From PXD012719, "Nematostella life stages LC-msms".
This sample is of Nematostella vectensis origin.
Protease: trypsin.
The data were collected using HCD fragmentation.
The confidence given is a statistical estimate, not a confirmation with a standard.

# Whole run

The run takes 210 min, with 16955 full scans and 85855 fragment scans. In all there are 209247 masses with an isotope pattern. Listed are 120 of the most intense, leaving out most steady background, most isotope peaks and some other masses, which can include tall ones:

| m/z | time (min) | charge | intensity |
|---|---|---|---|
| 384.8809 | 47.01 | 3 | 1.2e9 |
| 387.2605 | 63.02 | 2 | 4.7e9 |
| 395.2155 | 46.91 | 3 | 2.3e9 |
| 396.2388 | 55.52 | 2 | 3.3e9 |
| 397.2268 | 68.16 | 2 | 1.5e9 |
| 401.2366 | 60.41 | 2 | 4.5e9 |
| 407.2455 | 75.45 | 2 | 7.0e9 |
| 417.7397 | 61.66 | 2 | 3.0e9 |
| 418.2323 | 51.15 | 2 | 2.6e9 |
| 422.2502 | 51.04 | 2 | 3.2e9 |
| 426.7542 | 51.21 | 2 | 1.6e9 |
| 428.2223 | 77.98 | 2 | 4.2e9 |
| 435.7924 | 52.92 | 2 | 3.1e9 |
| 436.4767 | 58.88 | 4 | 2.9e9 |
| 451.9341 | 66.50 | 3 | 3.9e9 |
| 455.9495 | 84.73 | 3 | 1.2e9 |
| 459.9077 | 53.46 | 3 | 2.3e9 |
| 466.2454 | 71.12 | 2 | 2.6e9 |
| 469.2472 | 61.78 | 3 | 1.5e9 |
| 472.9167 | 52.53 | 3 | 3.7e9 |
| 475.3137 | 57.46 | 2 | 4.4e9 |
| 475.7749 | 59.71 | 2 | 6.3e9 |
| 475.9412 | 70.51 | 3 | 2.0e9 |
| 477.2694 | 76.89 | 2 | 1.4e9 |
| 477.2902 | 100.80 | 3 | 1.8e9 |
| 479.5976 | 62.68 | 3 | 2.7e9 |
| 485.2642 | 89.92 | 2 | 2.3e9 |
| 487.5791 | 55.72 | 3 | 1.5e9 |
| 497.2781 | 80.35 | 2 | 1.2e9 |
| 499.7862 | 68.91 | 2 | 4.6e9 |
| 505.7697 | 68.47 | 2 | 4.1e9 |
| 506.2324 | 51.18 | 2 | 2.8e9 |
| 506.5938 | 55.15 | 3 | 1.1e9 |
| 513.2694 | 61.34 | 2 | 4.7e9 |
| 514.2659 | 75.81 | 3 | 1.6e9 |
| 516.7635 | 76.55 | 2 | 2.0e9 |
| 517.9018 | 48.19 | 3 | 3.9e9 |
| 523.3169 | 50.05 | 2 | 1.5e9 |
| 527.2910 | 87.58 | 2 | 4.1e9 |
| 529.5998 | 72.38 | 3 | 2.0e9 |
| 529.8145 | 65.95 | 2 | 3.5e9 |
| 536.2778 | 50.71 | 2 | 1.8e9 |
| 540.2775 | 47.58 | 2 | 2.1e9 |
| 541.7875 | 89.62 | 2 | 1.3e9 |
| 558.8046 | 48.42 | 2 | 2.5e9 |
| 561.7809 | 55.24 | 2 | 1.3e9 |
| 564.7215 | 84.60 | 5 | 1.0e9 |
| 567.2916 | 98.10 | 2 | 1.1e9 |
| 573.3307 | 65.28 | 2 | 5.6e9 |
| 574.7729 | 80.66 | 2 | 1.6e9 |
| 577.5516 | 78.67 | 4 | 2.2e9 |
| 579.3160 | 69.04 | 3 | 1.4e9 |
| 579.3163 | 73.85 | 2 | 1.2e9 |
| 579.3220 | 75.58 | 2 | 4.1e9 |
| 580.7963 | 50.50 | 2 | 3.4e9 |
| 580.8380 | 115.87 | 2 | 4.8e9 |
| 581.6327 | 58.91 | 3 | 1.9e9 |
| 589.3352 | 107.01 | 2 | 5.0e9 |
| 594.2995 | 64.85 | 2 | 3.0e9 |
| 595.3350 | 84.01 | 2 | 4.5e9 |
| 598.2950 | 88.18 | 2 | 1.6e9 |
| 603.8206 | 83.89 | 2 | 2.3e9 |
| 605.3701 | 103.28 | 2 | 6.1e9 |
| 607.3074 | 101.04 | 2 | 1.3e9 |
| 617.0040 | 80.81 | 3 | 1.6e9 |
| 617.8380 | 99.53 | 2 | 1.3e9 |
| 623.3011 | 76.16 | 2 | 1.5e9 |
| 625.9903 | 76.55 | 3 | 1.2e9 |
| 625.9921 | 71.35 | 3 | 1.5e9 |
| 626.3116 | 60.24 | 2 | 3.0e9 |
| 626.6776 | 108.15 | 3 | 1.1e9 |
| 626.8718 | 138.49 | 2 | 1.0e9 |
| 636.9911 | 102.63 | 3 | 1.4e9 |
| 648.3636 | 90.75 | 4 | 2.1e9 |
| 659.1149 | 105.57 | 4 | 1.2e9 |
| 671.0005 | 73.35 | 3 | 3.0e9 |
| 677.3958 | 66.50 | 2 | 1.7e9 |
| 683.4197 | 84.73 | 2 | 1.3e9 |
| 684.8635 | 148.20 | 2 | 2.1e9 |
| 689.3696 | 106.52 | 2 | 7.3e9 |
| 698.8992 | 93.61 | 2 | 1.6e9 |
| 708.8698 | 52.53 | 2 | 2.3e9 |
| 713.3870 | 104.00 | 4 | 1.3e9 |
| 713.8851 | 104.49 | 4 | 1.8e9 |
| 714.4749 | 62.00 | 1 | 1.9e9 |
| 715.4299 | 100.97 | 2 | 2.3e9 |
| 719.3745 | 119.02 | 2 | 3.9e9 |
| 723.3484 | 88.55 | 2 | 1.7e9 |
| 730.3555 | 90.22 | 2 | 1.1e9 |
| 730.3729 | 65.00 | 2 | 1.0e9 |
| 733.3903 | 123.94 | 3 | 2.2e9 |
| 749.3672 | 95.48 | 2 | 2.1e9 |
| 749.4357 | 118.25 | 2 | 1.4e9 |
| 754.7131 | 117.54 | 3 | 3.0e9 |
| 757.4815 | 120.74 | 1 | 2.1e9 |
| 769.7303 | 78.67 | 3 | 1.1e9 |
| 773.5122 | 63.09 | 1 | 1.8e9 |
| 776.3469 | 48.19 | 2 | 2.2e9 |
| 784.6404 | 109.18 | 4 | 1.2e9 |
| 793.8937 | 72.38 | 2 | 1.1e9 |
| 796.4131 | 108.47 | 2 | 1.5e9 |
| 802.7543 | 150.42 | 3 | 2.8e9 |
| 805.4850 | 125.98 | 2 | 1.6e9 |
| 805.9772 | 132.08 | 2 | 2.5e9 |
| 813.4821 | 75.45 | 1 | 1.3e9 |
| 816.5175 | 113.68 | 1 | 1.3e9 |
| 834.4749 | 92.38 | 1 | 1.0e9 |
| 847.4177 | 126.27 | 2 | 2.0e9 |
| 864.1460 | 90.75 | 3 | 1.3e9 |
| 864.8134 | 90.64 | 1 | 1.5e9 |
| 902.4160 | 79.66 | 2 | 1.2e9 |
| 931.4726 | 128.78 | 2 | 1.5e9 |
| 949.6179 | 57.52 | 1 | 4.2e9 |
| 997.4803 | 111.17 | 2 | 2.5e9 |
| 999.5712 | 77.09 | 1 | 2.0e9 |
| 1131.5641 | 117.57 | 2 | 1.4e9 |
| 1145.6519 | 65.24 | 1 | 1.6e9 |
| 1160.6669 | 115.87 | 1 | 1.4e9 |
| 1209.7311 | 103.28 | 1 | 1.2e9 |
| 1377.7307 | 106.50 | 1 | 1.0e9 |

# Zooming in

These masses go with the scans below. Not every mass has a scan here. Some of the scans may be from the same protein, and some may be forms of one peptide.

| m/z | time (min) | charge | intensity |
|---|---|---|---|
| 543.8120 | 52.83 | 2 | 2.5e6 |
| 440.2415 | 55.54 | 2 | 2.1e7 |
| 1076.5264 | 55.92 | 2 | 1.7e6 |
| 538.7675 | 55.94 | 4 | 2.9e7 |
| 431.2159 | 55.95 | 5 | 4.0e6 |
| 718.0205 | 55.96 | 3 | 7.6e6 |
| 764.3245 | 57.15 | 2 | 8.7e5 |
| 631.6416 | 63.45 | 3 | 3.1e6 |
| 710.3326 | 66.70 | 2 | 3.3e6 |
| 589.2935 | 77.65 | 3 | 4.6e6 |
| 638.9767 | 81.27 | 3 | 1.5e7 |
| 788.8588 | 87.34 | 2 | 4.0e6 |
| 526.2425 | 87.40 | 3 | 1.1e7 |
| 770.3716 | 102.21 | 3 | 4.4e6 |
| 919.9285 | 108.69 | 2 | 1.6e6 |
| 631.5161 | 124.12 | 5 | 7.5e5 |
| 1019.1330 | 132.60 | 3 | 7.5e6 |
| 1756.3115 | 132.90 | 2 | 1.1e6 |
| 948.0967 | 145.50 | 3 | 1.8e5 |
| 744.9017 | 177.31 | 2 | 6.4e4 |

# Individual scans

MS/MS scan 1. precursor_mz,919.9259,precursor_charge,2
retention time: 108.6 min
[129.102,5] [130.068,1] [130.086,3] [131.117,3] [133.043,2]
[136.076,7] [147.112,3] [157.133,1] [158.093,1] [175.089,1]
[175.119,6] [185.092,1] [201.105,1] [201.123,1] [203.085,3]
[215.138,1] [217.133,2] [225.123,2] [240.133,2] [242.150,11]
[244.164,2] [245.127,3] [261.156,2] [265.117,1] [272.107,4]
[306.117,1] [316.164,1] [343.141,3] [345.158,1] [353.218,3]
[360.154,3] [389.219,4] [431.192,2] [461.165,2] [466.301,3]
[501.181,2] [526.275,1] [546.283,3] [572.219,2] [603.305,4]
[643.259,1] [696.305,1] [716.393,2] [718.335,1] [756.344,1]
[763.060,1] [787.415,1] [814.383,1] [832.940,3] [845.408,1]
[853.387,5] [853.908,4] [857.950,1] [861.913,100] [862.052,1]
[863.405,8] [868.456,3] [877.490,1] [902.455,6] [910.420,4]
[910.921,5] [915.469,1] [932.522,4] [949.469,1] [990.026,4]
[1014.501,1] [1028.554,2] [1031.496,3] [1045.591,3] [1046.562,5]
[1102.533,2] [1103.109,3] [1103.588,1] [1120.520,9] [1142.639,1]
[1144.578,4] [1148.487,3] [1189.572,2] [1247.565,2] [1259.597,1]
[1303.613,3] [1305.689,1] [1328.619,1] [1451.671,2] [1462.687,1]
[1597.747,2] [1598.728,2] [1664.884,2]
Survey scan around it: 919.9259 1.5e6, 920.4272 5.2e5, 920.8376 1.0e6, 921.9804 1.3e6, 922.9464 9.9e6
Assigned peaks:
175.119,y1
1120.520,y9
861.913,y14++
360.154,b3
431.192,b4
718.335,b6
158.093,y1-NH3
1259.597,y10-NH3
185.092,a2
910.420,p-H2O++
910.921,p-NH3++
175.089,internal-AM-CO
203.085,internal-AM
217.133,internal-PF-CO
245.127,internal-PF
316.164,internal-PFA
603.305,internal-PFAMR
136.076,immonium Y
Call: DPFAMRPFFGYNYGR at M+1
Estimated confidence: 45%
Not ruled out: none
Protein: phosphoenolpyruvate carboxykinase (GTP) (NEMVEDRAFT_v1g103590, A7S418), if the peptide is right

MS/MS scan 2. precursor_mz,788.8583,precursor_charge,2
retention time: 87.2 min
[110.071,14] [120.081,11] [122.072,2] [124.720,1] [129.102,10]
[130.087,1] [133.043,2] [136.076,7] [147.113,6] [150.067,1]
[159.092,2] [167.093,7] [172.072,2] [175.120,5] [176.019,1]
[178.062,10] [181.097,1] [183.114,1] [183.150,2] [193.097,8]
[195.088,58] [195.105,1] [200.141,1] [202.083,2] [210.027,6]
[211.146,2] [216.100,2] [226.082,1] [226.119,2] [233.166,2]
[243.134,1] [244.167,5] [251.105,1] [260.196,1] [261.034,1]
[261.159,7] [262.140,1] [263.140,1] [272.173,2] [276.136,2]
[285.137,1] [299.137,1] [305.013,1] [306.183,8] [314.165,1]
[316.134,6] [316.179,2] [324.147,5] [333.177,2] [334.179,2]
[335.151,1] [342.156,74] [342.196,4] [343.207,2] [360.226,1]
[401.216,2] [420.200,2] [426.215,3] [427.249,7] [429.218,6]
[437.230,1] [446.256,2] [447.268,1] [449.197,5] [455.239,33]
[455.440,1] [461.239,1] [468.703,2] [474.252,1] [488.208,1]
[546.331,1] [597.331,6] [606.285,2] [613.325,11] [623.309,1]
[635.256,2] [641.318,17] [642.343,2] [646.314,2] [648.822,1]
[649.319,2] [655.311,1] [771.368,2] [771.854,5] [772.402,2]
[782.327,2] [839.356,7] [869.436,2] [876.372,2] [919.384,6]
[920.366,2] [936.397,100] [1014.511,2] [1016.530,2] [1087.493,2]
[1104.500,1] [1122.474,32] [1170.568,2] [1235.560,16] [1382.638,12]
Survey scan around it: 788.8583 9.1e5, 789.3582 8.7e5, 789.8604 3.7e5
Assigned peaks:
175.120,y1
335.151,y2
449.197,y3
635.256,y5
782.327,y6
839.356,y7
936.397,y8
468.703,y8++
1122.474,y9
1235.560,y10
1382.638,y11
195.088,b2
342.156,b3
455.239,b4
641.318,b5
324.147,b3-H2O
437.230,b4-H2O
623.309,b5-H2O
167.093,a2
314.165,a3
427.249,a4
613.325,a5
233.166,internal-FL-CO
261.159,internal-FL
285.137,internal-HF
110.071,immonium H
120.081,immonium F
133.043,immonium C(cam)
159.092,immonium W
Call: GHFLWPGFGENC[Carbamidomethyl]R
Estimated confidence: 99%
Not ruled out: none
Protein: phosphoenolpyruvate carboxykinase (GTP) (NEMVEDRAFT_v1g103590, A7S418)

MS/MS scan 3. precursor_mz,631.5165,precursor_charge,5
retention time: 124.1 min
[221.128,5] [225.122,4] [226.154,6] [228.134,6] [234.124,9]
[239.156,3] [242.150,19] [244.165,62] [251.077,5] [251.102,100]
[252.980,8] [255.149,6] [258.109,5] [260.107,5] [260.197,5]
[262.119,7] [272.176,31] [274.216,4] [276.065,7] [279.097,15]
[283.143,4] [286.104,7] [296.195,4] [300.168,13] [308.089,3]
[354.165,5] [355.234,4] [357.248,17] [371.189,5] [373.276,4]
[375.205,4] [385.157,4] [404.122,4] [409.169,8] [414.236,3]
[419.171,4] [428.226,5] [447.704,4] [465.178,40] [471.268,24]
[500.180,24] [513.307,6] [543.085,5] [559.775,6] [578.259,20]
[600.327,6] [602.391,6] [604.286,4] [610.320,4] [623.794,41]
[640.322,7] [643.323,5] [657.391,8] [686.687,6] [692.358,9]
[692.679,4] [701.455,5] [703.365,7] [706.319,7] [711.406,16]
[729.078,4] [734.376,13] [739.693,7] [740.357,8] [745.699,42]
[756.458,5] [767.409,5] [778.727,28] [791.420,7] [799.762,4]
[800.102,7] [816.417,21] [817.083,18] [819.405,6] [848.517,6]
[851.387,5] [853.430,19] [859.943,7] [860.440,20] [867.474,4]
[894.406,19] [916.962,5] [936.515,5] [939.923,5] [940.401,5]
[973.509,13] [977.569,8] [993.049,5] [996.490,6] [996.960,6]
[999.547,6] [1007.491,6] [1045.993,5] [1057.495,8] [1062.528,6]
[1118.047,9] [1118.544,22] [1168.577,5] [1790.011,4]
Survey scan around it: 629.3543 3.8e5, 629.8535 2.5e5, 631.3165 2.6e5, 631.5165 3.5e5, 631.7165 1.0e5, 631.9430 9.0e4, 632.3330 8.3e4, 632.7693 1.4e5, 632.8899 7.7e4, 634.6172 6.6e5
Assigned peaks:
244.165,y2
357.248,y3
657.391,y6
756.458,y7
999.547,y9
791.420,y13++
859.943,y14++
973.509,y16++
692.358,y17+++
1118.047,y18++
745.699,y18+++
778.727,y19+++
816.417,y20+++
279.097,b2
465.178,b3
578.259,b4
706.319,b5
819.405,b6
226.154,y2-H2O
251.102,a2
355.234,internal-LQI
404.122,internal-C[Carbamidomethyl]EN
414.236,internal-GKDL
428.226,internal-WLQ
860.440,y14++ isotope
1118.544,y18++ isotope
Call: DYWLQIVC[Carbamidomethyl]ENLHQYYKDQVGKDLPK at M+1
Estimated confidence: 99%
Not ruled out: none
Protein: phosphoenolpyruvate carboxykinase (GTP) (NEMVEDRAFT_v1g103590, A7S418)

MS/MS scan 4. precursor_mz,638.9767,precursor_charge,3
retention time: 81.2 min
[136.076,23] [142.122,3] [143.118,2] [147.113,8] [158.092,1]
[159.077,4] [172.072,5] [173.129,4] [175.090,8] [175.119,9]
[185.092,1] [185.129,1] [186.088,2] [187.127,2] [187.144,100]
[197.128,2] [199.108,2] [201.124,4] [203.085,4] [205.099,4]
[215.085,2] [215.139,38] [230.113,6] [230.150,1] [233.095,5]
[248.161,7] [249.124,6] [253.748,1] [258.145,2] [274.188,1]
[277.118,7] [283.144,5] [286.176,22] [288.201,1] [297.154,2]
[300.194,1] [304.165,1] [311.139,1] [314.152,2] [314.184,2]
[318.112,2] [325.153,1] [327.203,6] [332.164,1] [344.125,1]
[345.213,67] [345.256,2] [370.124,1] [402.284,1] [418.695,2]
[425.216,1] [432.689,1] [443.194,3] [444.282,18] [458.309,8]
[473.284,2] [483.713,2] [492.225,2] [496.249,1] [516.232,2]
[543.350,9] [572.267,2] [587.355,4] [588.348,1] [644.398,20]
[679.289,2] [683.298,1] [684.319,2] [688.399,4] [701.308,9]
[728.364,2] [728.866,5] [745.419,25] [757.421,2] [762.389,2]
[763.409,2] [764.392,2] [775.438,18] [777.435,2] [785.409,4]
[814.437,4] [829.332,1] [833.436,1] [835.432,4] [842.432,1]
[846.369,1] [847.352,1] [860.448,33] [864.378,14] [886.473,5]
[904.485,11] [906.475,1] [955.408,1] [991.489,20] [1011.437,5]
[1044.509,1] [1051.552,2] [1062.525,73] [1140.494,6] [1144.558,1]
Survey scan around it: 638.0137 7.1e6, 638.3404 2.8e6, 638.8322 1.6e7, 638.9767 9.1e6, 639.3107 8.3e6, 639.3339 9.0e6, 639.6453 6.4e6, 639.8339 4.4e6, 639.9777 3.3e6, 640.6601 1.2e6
Assigned peaks:
147.113,y1
248.161,y2
345.213,y3
444.282,y4
543.350,y5
644.398,y6
775.438,y7
904.485,y8
1051.552,y9
186.088,b2
314.184,b3
572.267,b5
701.308,b6
864.378,b7
432.689,b7++
1011.437,b8
1140.494,b9
230.150,y2-H2O
327.203,y3-H2O
757.421,y7-H2O
886.473,y8-H2O
297.154,b3-NH3
425.216,b4-H2O
683.298,b6-H2O
846.369,b7-H2O
847.352,b7-NH3
158.092,a2
300.194,internal-TVV
314.152,internal-MTV-H2O
332.164,internal-MTV
516.232,internal-KEEE
136.076,immonium Y
Call: ANKEEEYFEMTVVPTK
Estimated confidence: 99%
Not ruled out: none
Protein: UspA domain-containing protein (NEMVEDRAFT_v1g242155, A7S1B4)

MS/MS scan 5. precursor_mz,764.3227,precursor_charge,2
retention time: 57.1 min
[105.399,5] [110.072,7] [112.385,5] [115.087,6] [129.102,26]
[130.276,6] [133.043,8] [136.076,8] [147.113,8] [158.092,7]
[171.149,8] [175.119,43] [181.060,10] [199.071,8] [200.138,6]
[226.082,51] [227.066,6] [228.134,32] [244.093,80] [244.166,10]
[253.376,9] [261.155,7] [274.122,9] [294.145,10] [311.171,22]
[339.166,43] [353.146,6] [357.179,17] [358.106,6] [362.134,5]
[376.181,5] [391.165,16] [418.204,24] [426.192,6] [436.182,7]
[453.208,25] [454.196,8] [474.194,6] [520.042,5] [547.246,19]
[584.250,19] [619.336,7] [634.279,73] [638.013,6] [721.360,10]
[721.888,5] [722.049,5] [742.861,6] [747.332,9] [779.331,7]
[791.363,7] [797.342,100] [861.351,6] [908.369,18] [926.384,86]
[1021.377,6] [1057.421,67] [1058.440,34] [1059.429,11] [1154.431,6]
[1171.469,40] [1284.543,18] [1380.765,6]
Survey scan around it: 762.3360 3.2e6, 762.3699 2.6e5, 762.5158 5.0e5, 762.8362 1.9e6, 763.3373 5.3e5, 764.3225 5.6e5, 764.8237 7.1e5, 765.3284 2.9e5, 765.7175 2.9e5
Assigned peaks:
147.113,y1
1171.469,y9
1284.543,y10
244.093,b2
357.179,b3
129.102,y1-H2O
1154.431,y9-NH3
634.279,y10-NH3++
226.082,b2-H2O
227.066,b2-NH3
339.166,b3-H2O
136.076,immonium Y
Call: NELAMYEWNDDK
Estimated confidence: 35%
Not ruled out: none
Protein: GH18 domain-containing protein (NEMVEDRAFT_v1g177213, A7RFM3), if the peptide is right

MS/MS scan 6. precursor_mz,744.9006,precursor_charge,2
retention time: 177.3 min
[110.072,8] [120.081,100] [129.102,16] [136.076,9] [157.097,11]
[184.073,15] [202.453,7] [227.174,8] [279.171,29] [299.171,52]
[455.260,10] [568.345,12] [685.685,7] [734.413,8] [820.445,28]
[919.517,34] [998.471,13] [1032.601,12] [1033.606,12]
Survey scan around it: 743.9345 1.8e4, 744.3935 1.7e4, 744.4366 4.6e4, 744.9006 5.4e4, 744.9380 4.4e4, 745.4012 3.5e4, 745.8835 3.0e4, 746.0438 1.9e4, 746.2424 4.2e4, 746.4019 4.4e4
Assigned peaks: nothing assigned
Call: none found

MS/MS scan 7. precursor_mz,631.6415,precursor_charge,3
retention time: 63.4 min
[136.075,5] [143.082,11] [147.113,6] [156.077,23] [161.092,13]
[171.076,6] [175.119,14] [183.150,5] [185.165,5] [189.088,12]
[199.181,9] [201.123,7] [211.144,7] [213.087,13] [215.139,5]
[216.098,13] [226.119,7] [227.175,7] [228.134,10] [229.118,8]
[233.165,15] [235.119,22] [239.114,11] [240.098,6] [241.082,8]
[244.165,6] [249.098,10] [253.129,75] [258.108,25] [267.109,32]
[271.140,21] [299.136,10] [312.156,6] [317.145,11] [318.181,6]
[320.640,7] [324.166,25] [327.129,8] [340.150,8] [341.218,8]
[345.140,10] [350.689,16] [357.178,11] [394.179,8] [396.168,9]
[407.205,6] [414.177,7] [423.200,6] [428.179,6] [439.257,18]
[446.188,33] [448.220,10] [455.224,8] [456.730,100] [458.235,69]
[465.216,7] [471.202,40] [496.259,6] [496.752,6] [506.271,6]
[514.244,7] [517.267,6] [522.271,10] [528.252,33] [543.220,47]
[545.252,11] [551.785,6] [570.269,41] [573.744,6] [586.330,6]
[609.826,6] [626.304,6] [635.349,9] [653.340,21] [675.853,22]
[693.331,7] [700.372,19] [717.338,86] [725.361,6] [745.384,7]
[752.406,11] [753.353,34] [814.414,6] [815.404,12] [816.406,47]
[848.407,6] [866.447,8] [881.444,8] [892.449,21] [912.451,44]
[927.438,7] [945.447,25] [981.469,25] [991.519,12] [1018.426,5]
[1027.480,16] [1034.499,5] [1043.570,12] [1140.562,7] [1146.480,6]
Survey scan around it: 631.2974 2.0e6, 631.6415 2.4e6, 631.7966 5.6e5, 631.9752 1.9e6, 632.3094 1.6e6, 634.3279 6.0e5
Assigned peaks:
175.119,y1
458.235,y4
586.330,y5
700.372,y6
350.689,y6++
815.404,y7
912.451,y8
456.730,y8++
1027.480,y9
514.244,y9++
1140.562,y10
675.853,y12++
267.109,b2
414.177,b3
543.220,b4
320.640,b5++
753.353,b6
866.447,b7
981.469,b8
448.220,y8-NH3++
249.098,b2-H2O
396.168,b3-H2O
239.114,a2
725.361,a6
327.129,internal-PDN
439.257,internal-PLLD
455.224,internal-PDNK
Call: HEFEPLLDPDNKPGER
Estimated confidence: 99%
Not ruled out: none
Protein: UspA domain-containing protein (NEMVEDRAFT_v1g242155, A7S1B4)

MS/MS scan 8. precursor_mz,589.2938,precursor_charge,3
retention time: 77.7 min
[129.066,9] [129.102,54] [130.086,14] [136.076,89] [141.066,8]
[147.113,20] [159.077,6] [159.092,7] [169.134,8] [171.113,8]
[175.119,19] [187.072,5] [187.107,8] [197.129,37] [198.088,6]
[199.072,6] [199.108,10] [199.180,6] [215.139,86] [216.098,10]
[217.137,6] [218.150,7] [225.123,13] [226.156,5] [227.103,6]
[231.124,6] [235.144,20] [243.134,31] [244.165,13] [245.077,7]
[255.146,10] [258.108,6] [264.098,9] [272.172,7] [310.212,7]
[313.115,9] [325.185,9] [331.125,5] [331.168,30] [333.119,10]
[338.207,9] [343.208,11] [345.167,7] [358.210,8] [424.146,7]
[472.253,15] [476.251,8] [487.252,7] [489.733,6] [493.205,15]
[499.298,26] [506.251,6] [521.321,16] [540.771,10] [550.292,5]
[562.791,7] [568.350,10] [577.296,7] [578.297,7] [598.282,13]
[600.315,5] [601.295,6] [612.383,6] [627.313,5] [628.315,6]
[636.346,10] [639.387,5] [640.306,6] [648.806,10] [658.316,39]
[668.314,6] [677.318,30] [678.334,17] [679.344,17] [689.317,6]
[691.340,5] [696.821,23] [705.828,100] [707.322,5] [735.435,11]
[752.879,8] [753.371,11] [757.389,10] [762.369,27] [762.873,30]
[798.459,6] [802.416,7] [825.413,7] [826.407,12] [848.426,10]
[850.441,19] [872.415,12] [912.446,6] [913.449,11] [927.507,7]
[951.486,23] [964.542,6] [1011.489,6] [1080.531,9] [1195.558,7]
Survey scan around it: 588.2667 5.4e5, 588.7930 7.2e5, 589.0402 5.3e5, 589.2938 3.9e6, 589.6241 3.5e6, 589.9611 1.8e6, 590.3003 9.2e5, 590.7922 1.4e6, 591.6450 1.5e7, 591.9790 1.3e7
Assigned peaks:
147.113,y1
218.150,y2
521.321,y4
636.346,y5
850.441,y7
951.486,y8
476.251,y8++
1080.531,y9
540.771,y9++
1195.558,y10
598.282,y10++
648.806,y11++
677.318,y12++
705.828,y13++
762.369,y14++
243.134,b2
129.102,y1-H2O
130.086,y1-NH3
696.821,y13-H2O++
753.371,y14-H2O++
225.123,b2-H2O
338.207,b3-H2O
215.139,a2
198.088,internal-GGT-H2O
216.098,internal-GGT
331.125,internal-GGTD
762.873,y14++ isotope
Call: ELLGGTDETDVDRFAK
Estimated confidence: 99%
Not ruled out: none
Protein: Glucosidase 2 subunit beta (NEMVEDRAFT_v1g245724, A7SJQ2)

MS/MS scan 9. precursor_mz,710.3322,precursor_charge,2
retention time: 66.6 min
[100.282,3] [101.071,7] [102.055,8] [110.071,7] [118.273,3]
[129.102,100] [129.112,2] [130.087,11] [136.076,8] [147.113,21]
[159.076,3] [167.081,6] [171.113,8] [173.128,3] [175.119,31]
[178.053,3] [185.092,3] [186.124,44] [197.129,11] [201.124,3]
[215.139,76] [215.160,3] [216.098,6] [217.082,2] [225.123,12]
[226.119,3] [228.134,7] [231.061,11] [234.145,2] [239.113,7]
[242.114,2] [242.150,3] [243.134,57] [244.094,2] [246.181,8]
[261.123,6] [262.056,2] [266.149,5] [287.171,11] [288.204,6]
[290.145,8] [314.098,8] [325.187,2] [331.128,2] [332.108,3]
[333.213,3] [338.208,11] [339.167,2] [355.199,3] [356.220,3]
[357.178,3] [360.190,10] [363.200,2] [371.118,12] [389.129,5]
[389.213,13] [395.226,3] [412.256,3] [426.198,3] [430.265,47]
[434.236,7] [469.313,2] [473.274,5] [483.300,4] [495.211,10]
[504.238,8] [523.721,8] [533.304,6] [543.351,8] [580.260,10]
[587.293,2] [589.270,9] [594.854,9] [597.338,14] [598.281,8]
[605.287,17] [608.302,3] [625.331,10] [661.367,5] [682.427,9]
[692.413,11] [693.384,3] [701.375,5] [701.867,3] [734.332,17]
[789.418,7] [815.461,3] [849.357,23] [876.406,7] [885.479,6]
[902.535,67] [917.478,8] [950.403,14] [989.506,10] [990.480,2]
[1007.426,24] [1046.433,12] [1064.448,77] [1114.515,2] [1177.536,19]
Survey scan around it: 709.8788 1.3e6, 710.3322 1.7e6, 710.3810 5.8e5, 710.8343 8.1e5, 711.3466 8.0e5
Compared with scan 8, the neutral mass is about 346.21 Da lighter. Shared peaks include scan 8's b2. Shifted by that mass: scan 8's y5 to 290.145 (y2 here), y7 to 504.238 (y4 here), y8 to 605.287 (y5 here), y9 to 734.332 (y6 here), y10 to 849.357 (y7 here).
Assigned peaks:
175.119,y1
290.145,y2
389.213,y3
504.238,y4
605.287,y5
734.332,y6
849.357,y7
950.403,y8
1007.426,y9
1064.448,y10
1177.536,y11
589.270,y11++
243.134,b2
356.220,b3
495.211,y9-H2O++
1046.433,y10-H2O
523.721,y10-H2O++
580.260,y11-H2O++
225.123,b2-H2O
338.208,b3-H2O
395.226,b4-H2O
102.055,a1
215.139,a2
159.076,internal-GT
171.113,internal-LG
216.098,internal-GGT
217.082,internal-TD
228.134,internal-LGG
129.112,immonium R
Call: ELLGGTDETDVDR
Estimated confidence: 99%
Not ruled out: none
Protein: Glucosidase 2 subunit beta (NEMVEDRAFT_v1g245724, A7SJQ2)

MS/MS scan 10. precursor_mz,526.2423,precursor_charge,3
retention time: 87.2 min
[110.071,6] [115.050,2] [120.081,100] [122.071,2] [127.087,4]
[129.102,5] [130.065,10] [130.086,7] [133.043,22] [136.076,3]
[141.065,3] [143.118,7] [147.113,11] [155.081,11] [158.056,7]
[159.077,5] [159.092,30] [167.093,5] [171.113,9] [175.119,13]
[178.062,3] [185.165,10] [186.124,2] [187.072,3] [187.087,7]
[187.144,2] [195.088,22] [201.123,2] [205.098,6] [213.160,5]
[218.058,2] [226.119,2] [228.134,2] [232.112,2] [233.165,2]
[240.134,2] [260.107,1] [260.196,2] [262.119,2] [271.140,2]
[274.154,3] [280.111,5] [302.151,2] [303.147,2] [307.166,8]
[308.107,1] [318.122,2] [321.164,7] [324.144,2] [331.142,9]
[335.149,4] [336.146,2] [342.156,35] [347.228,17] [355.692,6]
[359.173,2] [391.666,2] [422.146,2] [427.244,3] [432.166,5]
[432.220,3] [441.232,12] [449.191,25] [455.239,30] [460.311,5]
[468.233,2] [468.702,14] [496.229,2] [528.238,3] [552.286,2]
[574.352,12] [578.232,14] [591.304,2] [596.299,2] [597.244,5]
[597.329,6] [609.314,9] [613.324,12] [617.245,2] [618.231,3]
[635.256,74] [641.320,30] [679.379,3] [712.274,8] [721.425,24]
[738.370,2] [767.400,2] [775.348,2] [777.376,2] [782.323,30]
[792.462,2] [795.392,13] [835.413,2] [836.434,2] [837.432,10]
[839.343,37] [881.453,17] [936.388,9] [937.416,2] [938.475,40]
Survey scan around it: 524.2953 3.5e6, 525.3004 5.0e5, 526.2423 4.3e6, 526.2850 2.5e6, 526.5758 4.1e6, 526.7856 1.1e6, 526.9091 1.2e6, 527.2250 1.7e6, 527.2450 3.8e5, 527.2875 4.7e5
Same neutral mass as scan 2, in a different charge state and at about the same time. Shared peaks include scan 2's y1, y2, y3, y5, y6, y7, y8 and y8++.
Assigned peaks:
175.119,y1
335.149,y2
449.191,y3
578.232,y4
635.256,y5
782.323,y6
391.666,y6++
839.343,y7
936.388,y8
468.702,y8++
195.088,b2
342.156,b3
455.239,b4
641.320,b5
321.164,b5++
738.370,b6
795.392,b7
318.122,y2-NH3
432.166,y3-NH3
617.245,y5-H2O
618.231,y5-NH3
324.144,b3-H2O
777.376,b7-H2O
167.093,a2
427.244,a4
613.324,a5
767.400,a7
127.087,internal-PG-CO
155.081,internal-PG
159.077,internal-GE-CO
187.072,internal-GE
205.098,internal-GF
262.119,internal-GFG
302.151,internal-PGF
359.173,internal-PGFG
110.071,immonium H
120.081,immonium F
133.043,immonium C(cam)
159.092,immonium W
Call: GHFLWPGFGENC[Carbamidomethyl]R
Estimated confidence: 99%
Not ruled out: none
Protein: phosphoenolpyruvate carboxykinase (GTP) (NEMVEDRAFT_v1g103590, A7S418)

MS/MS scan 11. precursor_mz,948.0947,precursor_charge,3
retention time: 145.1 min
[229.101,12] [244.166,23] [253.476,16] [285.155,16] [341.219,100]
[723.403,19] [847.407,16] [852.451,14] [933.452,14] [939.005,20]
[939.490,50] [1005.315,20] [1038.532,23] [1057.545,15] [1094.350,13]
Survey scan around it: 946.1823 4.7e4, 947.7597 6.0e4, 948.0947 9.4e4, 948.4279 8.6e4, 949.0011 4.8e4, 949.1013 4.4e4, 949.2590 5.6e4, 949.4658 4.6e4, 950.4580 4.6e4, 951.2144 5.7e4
Assigned peaks:
244.166,y2
341.219,y3
723.403,y7
852.451,y8
1038.532,y9
Call: DTIFTNTAMTSDGDFWWEGLPDPPK at M+1
Estimated confidence: 55%
Not ruled out: none
Protein: phosphoenolpyruvate carboxykinase (GTP) (NEMVEDRAFT_v1g103590, A7S418), if the peptide is right

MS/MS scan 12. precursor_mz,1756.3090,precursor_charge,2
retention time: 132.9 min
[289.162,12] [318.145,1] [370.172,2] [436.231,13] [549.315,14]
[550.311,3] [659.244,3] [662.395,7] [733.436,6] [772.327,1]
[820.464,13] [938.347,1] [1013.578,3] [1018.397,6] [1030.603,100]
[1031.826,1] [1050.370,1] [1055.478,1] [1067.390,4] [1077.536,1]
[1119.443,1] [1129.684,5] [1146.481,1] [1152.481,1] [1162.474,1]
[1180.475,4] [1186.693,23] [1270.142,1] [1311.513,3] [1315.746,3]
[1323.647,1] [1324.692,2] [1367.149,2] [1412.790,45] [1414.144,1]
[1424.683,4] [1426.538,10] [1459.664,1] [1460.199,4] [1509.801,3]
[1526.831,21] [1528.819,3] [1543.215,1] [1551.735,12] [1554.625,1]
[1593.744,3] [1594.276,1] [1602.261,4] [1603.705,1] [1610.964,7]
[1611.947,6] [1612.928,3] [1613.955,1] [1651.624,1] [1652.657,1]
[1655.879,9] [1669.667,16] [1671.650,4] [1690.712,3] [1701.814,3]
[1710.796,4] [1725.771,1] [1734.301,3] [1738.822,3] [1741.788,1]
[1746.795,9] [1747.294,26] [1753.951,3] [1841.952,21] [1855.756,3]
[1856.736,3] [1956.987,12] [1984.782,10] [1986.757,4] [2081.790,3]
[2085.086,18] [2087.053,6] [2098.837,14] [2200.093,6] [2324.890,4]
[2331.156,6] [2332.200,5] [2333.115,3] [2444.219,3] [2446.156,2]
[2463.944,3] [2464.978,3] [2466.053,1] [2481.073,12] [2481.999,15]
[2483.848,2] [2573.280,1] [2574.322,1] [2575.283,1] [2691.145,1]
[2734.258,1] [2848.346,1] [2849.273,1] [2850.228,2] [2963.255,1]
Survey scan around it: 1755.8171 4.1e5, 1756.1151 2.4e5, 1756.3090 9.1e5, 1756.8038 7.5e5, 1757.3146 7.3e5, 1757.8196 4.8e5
Assigned peaks:
289.162,y3
436.231,y4
549.315,y5
662.395,y6
733.436,y7
820.464,y8
1030.603,y10
1129.684,y11
1186.693,y12
1315.746,y13
1412.790,y14
1526.831,y15
1655.879,y16
1841.952,y17
1956.987,y18
2085.086,y19
2200.093,y20
2331.156,y21
2444.219,y22
2573.280,y23
1367.149,y24++
1551.735,y28++
1602.261,y29++
938.347,b8
1067.390,b9
1180.475,b10
1311.513,b11
1426.538,b12
1554.625,b13
1669.667,b14
1855.756,b15
1984.782,b16
2098.837,b17
2324.890,b19
2691.145,b23
1013.578,y10-NH3
1509.801,y15-NH3
1543.215,y28-NH3++
1593.744,y29-NH3++
1050.370,b9-NH3
1162.474,b10-H2O
1651.624,b14-H2O
1652.657,b14-NH3
2081.790,b17-NH3
2463.944,b21-NH3
1152.481,a10
1746.795,p-H2O++
1747.294,p-NH3++
370.172,internal-PSAN
659.244,internal-PSANC[Carbamidomethyl]E
Call: FC[Carbamidomethyl]TPSANC[Carbamidomethyl]EIMDKDWENPEGVPISAILFGGR at M+1
Estimated confidence: 99%
Not ruled out: none
Protein: phosphoenolpyruvate carboxykinase (GTP) (NEMVEDRAFT_v1g103590, A7S418)

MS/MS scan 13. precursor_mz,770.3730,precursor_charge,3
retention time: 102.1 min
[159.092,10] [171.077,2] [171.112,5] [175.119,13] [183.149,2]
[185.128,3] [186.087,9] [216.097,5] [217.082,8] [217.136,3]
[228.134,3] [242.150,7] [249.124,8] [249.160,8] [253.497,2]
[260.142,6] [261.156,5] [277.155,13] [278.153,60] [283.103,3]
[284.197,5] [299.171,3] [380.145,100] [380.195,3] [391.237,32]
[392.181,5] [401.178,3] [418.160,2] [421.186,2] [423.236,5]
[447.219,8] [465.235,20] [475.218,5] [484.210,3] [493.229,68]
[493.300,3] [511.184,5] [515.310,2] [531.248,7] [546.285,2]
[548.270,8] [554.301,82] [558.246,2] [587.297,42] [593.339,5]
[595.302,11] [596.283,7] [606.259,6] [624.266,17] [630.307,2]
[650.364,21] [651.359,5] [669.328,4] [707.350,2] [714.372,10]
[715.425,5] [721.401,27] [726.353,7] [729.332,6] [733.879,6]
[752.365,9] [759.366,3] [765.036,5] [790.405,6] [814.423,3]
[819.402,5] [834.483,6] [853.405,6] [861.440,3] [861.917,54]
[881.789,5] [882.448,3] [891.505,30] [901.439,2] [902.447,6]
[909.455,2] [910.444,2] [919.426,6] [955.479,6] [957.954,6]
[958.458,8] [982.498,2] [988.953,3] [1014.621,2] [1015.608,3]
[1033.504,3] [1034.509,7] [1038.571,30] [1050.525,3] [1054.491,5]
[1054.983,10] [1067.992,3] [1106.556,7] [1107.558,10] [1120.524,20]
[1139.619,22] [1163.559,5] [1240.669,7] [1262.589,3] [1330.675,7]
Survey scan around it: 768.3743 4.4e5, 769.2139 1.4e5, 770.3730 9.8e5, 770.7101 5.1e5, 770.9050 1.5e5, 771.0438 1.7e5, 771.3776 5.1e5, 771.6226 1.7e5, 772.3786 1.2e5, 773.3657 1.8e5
Assigned peaks:
175.119,y1
729.332,y6
1120.524,y9
861.917,y14++
919.426,y15++
185.128,b2
587.297,b5
902.447,b8
1033.504,b9
595.302,b10++
819.402,b14++
957.954,b16++
1067.992,b18++
630.307,y10-NH3++
853.405,y14-NH3++
988.953,y16-NH3++
1054.491,y17-NH3++
958.458,b16++ isotope
1054.983,y17-NH3++ isotope
Call: AIMRDPFAMRPFFGYNYGR
Estimated confidence: 99%
Not ruled out: none
Protein: phosphoenolpyruvate carboxykinase (GTP) (NEMVEDRAFT_v1g103590, A7S418)

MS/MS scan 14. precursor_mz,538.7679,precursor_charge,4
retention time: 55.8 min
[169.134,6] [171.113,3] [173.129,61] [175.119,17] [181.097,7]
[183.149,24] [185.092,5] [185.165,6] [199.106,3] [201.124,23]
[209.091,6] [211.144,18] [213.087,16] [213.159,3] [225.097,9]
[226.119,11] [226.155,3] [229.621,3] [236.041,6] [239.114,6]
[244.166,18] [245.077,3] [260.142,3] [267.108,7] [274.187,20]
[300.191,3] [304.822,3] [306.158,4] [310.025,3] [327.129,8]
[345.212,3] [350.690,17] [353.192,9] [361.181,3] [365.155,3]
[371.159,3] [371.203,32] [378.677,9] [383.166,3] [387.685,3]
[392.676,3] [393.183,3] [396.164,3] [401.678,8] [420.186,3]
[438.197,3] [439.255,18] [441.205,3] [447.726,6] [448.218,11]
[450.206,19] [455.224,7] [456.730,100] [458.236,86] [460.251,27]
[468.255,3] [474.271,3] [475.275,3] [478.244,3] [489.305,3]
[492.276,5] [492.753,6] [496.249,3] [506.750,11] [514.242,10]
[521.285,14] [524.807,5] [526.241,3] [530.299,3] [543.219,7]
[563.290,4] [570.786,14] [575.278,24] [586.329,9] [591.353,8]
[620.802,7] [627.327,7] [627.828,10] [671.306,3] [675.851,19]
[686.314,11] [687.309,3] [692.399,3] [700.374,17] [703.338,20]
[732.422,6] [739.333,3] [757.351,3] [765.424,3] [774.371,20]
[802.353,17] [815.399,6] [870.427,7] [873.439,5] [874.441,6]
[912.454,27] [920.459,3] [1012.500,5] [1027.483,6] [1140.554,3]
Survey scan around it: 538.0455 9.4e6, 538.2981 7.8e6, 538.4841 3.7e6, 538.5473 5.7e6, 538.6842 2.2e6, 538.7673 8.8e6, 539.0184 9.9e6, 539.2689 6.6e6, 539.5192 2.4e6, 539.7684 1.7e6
Compared with scan 7, the neutral mass is about 259.14 Da heavier. Recurring here: that scan's y6++, y7, y8, y8++, y9, y9++, y10 and y12++. Shifted by that mass, divided by the ion's charge: that scan's b2 to 526.241 (b4 here), b4 to 802.353 (b6 here), b5++ to 450.206 (b7++ here), b6 to 1012.500 (b8 here).
Assigned peaks:
175.119,y1
361.181,y3
181.097,y3++
458.236,y4
229.621,y4++
586.329,y5
700.374,y6
350.690,y6++
815.399,y7
912.454,y8
456.730,y8++
304.822,y8+++
1027.483,y9
514.242,y9++
1140.554,y10
570.786,y10++
627.327,y11++
675.851,y12++
260.142,b2
199.106,b3++
526.241,b4
802.353,b6
401.678,b6++
450.206,b7++
1012.500,b8
506.750,b8++
563.290,b9++
620.802,b10++
441.205,y4-NH3
447.726,y8-H2O++
448.218,y8-NH3++
392.676,b6-H2O++
183.149,internal-PL-CO
185.092,internal-DP-CO
211.144,internal-PL
213.087,internal-DP
226.155,internal-KP
239.114,internal-HE-CO
267.108,internal-HE
327.129,internal-PDN
439.255,internal-PLLD
455.224,internal-PDNK
543.219,internal-HEFE
627.828,y11++ isotope
Call: MKHEFEPLLDPDNKPGER
Estimated confidence: 99%
Not ruled out: none
Protein: UspA domain-containing protein (NEMVEDRAFT_v1g242155, A7S1B4)

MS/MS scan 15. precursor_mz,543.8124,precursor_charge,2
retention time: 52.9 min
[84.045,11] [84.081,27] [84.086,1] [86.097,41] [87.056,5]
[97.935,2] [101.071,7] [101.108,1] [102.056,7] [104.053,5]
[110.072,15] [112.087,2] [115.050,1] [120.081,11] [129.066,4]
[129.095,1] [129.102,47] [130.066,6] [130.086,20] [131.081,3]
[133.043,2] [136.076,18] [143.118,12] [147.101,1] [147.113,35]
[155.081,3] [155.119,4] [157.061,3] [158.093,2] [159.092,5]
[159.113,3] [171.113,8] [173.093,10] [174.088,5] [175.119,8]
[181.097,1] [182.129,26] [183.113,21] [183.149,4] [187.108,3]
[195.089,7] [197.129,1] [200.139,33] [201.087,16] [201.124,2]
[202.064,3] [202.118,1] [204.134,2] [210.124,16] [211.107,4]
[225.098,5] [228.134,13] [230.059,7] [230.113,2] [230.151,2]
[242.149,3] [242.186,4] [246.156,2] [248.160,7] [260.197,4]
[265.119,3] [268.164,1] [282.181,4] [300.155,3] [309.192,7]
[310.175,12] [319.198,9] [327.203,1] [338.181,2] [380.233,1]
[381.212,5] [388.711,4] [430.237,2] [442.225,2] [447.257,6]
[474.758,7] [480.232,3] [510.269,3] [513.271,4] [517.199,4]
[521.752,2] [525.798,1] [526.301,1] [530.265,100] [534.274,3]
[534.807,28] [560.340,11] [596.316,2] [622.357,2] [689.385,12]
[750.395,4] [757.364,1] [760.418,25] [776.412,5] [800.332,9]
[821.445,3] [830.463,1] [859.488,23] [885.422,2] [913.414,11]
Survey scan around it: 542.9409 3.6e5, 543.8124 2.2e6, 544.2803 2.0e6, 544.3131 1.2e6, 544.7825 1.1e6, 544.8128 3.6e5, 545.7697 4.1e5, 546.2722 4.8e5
Assigned peaks:
147.113,y1
248.160,y2
319.198,y3
447.257,y4
560.340,y5
689.385,y6
760.418,y7
859.488,y8
228.134,b2
327.203,b3
129.102,y1-H2O
130.086,y1-NH3
230.151,y2-H2O
210.124,b2-H2O
211.107,b2-NH3
309.192,b3-H2O
310.175,b3-NH3
380.233,b4-H2O
381.212,b4-NH3
622.357,b6-H2O
821.445,b8-H2O
101.071,a1
200.139,a2
534.807,p-H2O++
300.155,internal-VAE
84.045,immonium E-H2O
84.081,immonium K-NH3
86.097,immonium L/I
101.108,immonium K
102.056,immonium E
Call: QVVAELQATK
Estimated confidence: 99%
Not ruled out: none
Protein: Glucosidase 2 subunit beta (NEMVEDRAFT_v1g245724, A7SJQ2)

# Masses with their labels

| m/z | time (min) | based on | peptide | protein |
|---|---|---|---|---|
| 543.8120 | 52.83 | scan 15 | QVVAELQATK | Glucosidase 2 subunit beta (A7SJQ2) |
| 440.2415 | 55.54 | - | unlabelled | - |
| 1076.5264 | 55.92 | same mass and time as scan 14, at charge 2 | MKHEFEPLLDPDNKPGER | UspA domain-containing protein (A7S1B4) |
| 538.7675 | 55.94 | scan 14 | MKHEFEPLLDPDNKPGER | UspA domain-containing protein (A7S1B4) |
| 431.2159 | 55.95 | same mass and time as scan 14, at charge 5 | MKHEFEPLLDPDNKPGER | UspA domain-containing protein (A7S1B4) |
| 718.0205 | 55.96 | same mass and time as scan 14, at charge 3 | MKHEFEPLLDPDNKPGER | UspA domain-containing protein (A7S1B4) |
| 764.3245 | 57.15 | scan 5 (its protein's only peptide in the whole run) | NELAMYEWNDDK (only a guess) | GH18 domain-containing protein (A7RFM3), if the peptide is right (rests on one peptide) |
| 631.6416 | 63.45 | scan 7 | HEFEPLLDPDNKPGER | UspA domain-containing protein (A7S1B4) |
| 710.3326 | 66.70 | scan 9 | ELLGGTDETDVDR | Glucosidase 2 subunit beta (A7SJQ2) |
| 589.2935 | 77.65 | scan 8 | ELLGGTDETDVDRFAK | Glucosidase 2 subunit beta (A7SJQ2) |
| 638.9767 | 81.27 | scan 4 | ANKEEEYFEMTVVPTK | UspA domain-containing protein (A7S1B4) |
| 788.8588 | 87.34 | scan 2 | GHFLWPGFGENC[Carbamidomethyl]R | phosphoenolpyruvate carboxykinase (GTP) (A7S418) |
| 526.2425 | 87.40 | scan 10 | GHFLWPGFGENC[Carbamidomethyl]R | phosphoenolpyruvate carboxykinase (GTP) (A7S418) |
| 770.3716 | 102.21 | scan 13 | AIMRDPFAMRPFFGYNYGR | phosphoenolpyruvate carboxykinase (GTP) (A7S418) |
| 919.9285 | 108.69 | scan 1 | DPFAMRPFFGYNYGR at M+1 (only a guess) | phosphoenolpyruvate carboxykinase (GTP) (A7S418), if the peptide is right |
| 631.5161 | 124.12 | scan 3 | DYWLQIVC[Carbamidomethyl]ENLHQYYKDQVGKDLPK at M+1 | phosphoenolpyruvate carboxykinase (GTP) (A7S418) |
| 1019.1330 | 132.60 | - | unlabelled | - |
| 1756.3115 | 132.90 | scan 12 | FC[Carbamidomethyl]TPSANC[Carbamidomethyl]EIMDKDWENPEGVPISAILFGGR at M+1 | phosphoenolpyruvate carboxykinase (GTP) (A7S418) |
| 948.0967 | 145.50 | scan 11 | DTIFTNTAMTSDGDFWWEGLPDPPK at M+1 (uncertain) | phosphoenolpyruvate carboxykinase (GTP) (A7S418), if the peptide is right |
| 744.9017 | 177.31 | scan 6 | unlabelled | - |

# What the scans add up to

- Scans 2, 3, 10, 12 and 13: 4 peptides of phosphoenolpyruvate carboxykinase (GTP) (NEMVEDRAFT_v1g103590, A7S418). These scans cover residues 402-432, 470-488, 522-534 and 582-606 of its 622 residues. Scans 1 and 11 may belong here too.
- Scans 4, 7 and 14: 3 peptides of UspA domain-containing protein (NEMVEDRAFT_v1g242155, A7S1B4). These scans cover residues 71-104 of its 157 residues.
- Scans 8, 9 and 15: 3 peptides of Glucosidase 2 subunit beta (NEMVEDRAFT_v1g245724, A7SJQ2). These scans cover residues 180-189 and 260-275 of its 532 residues.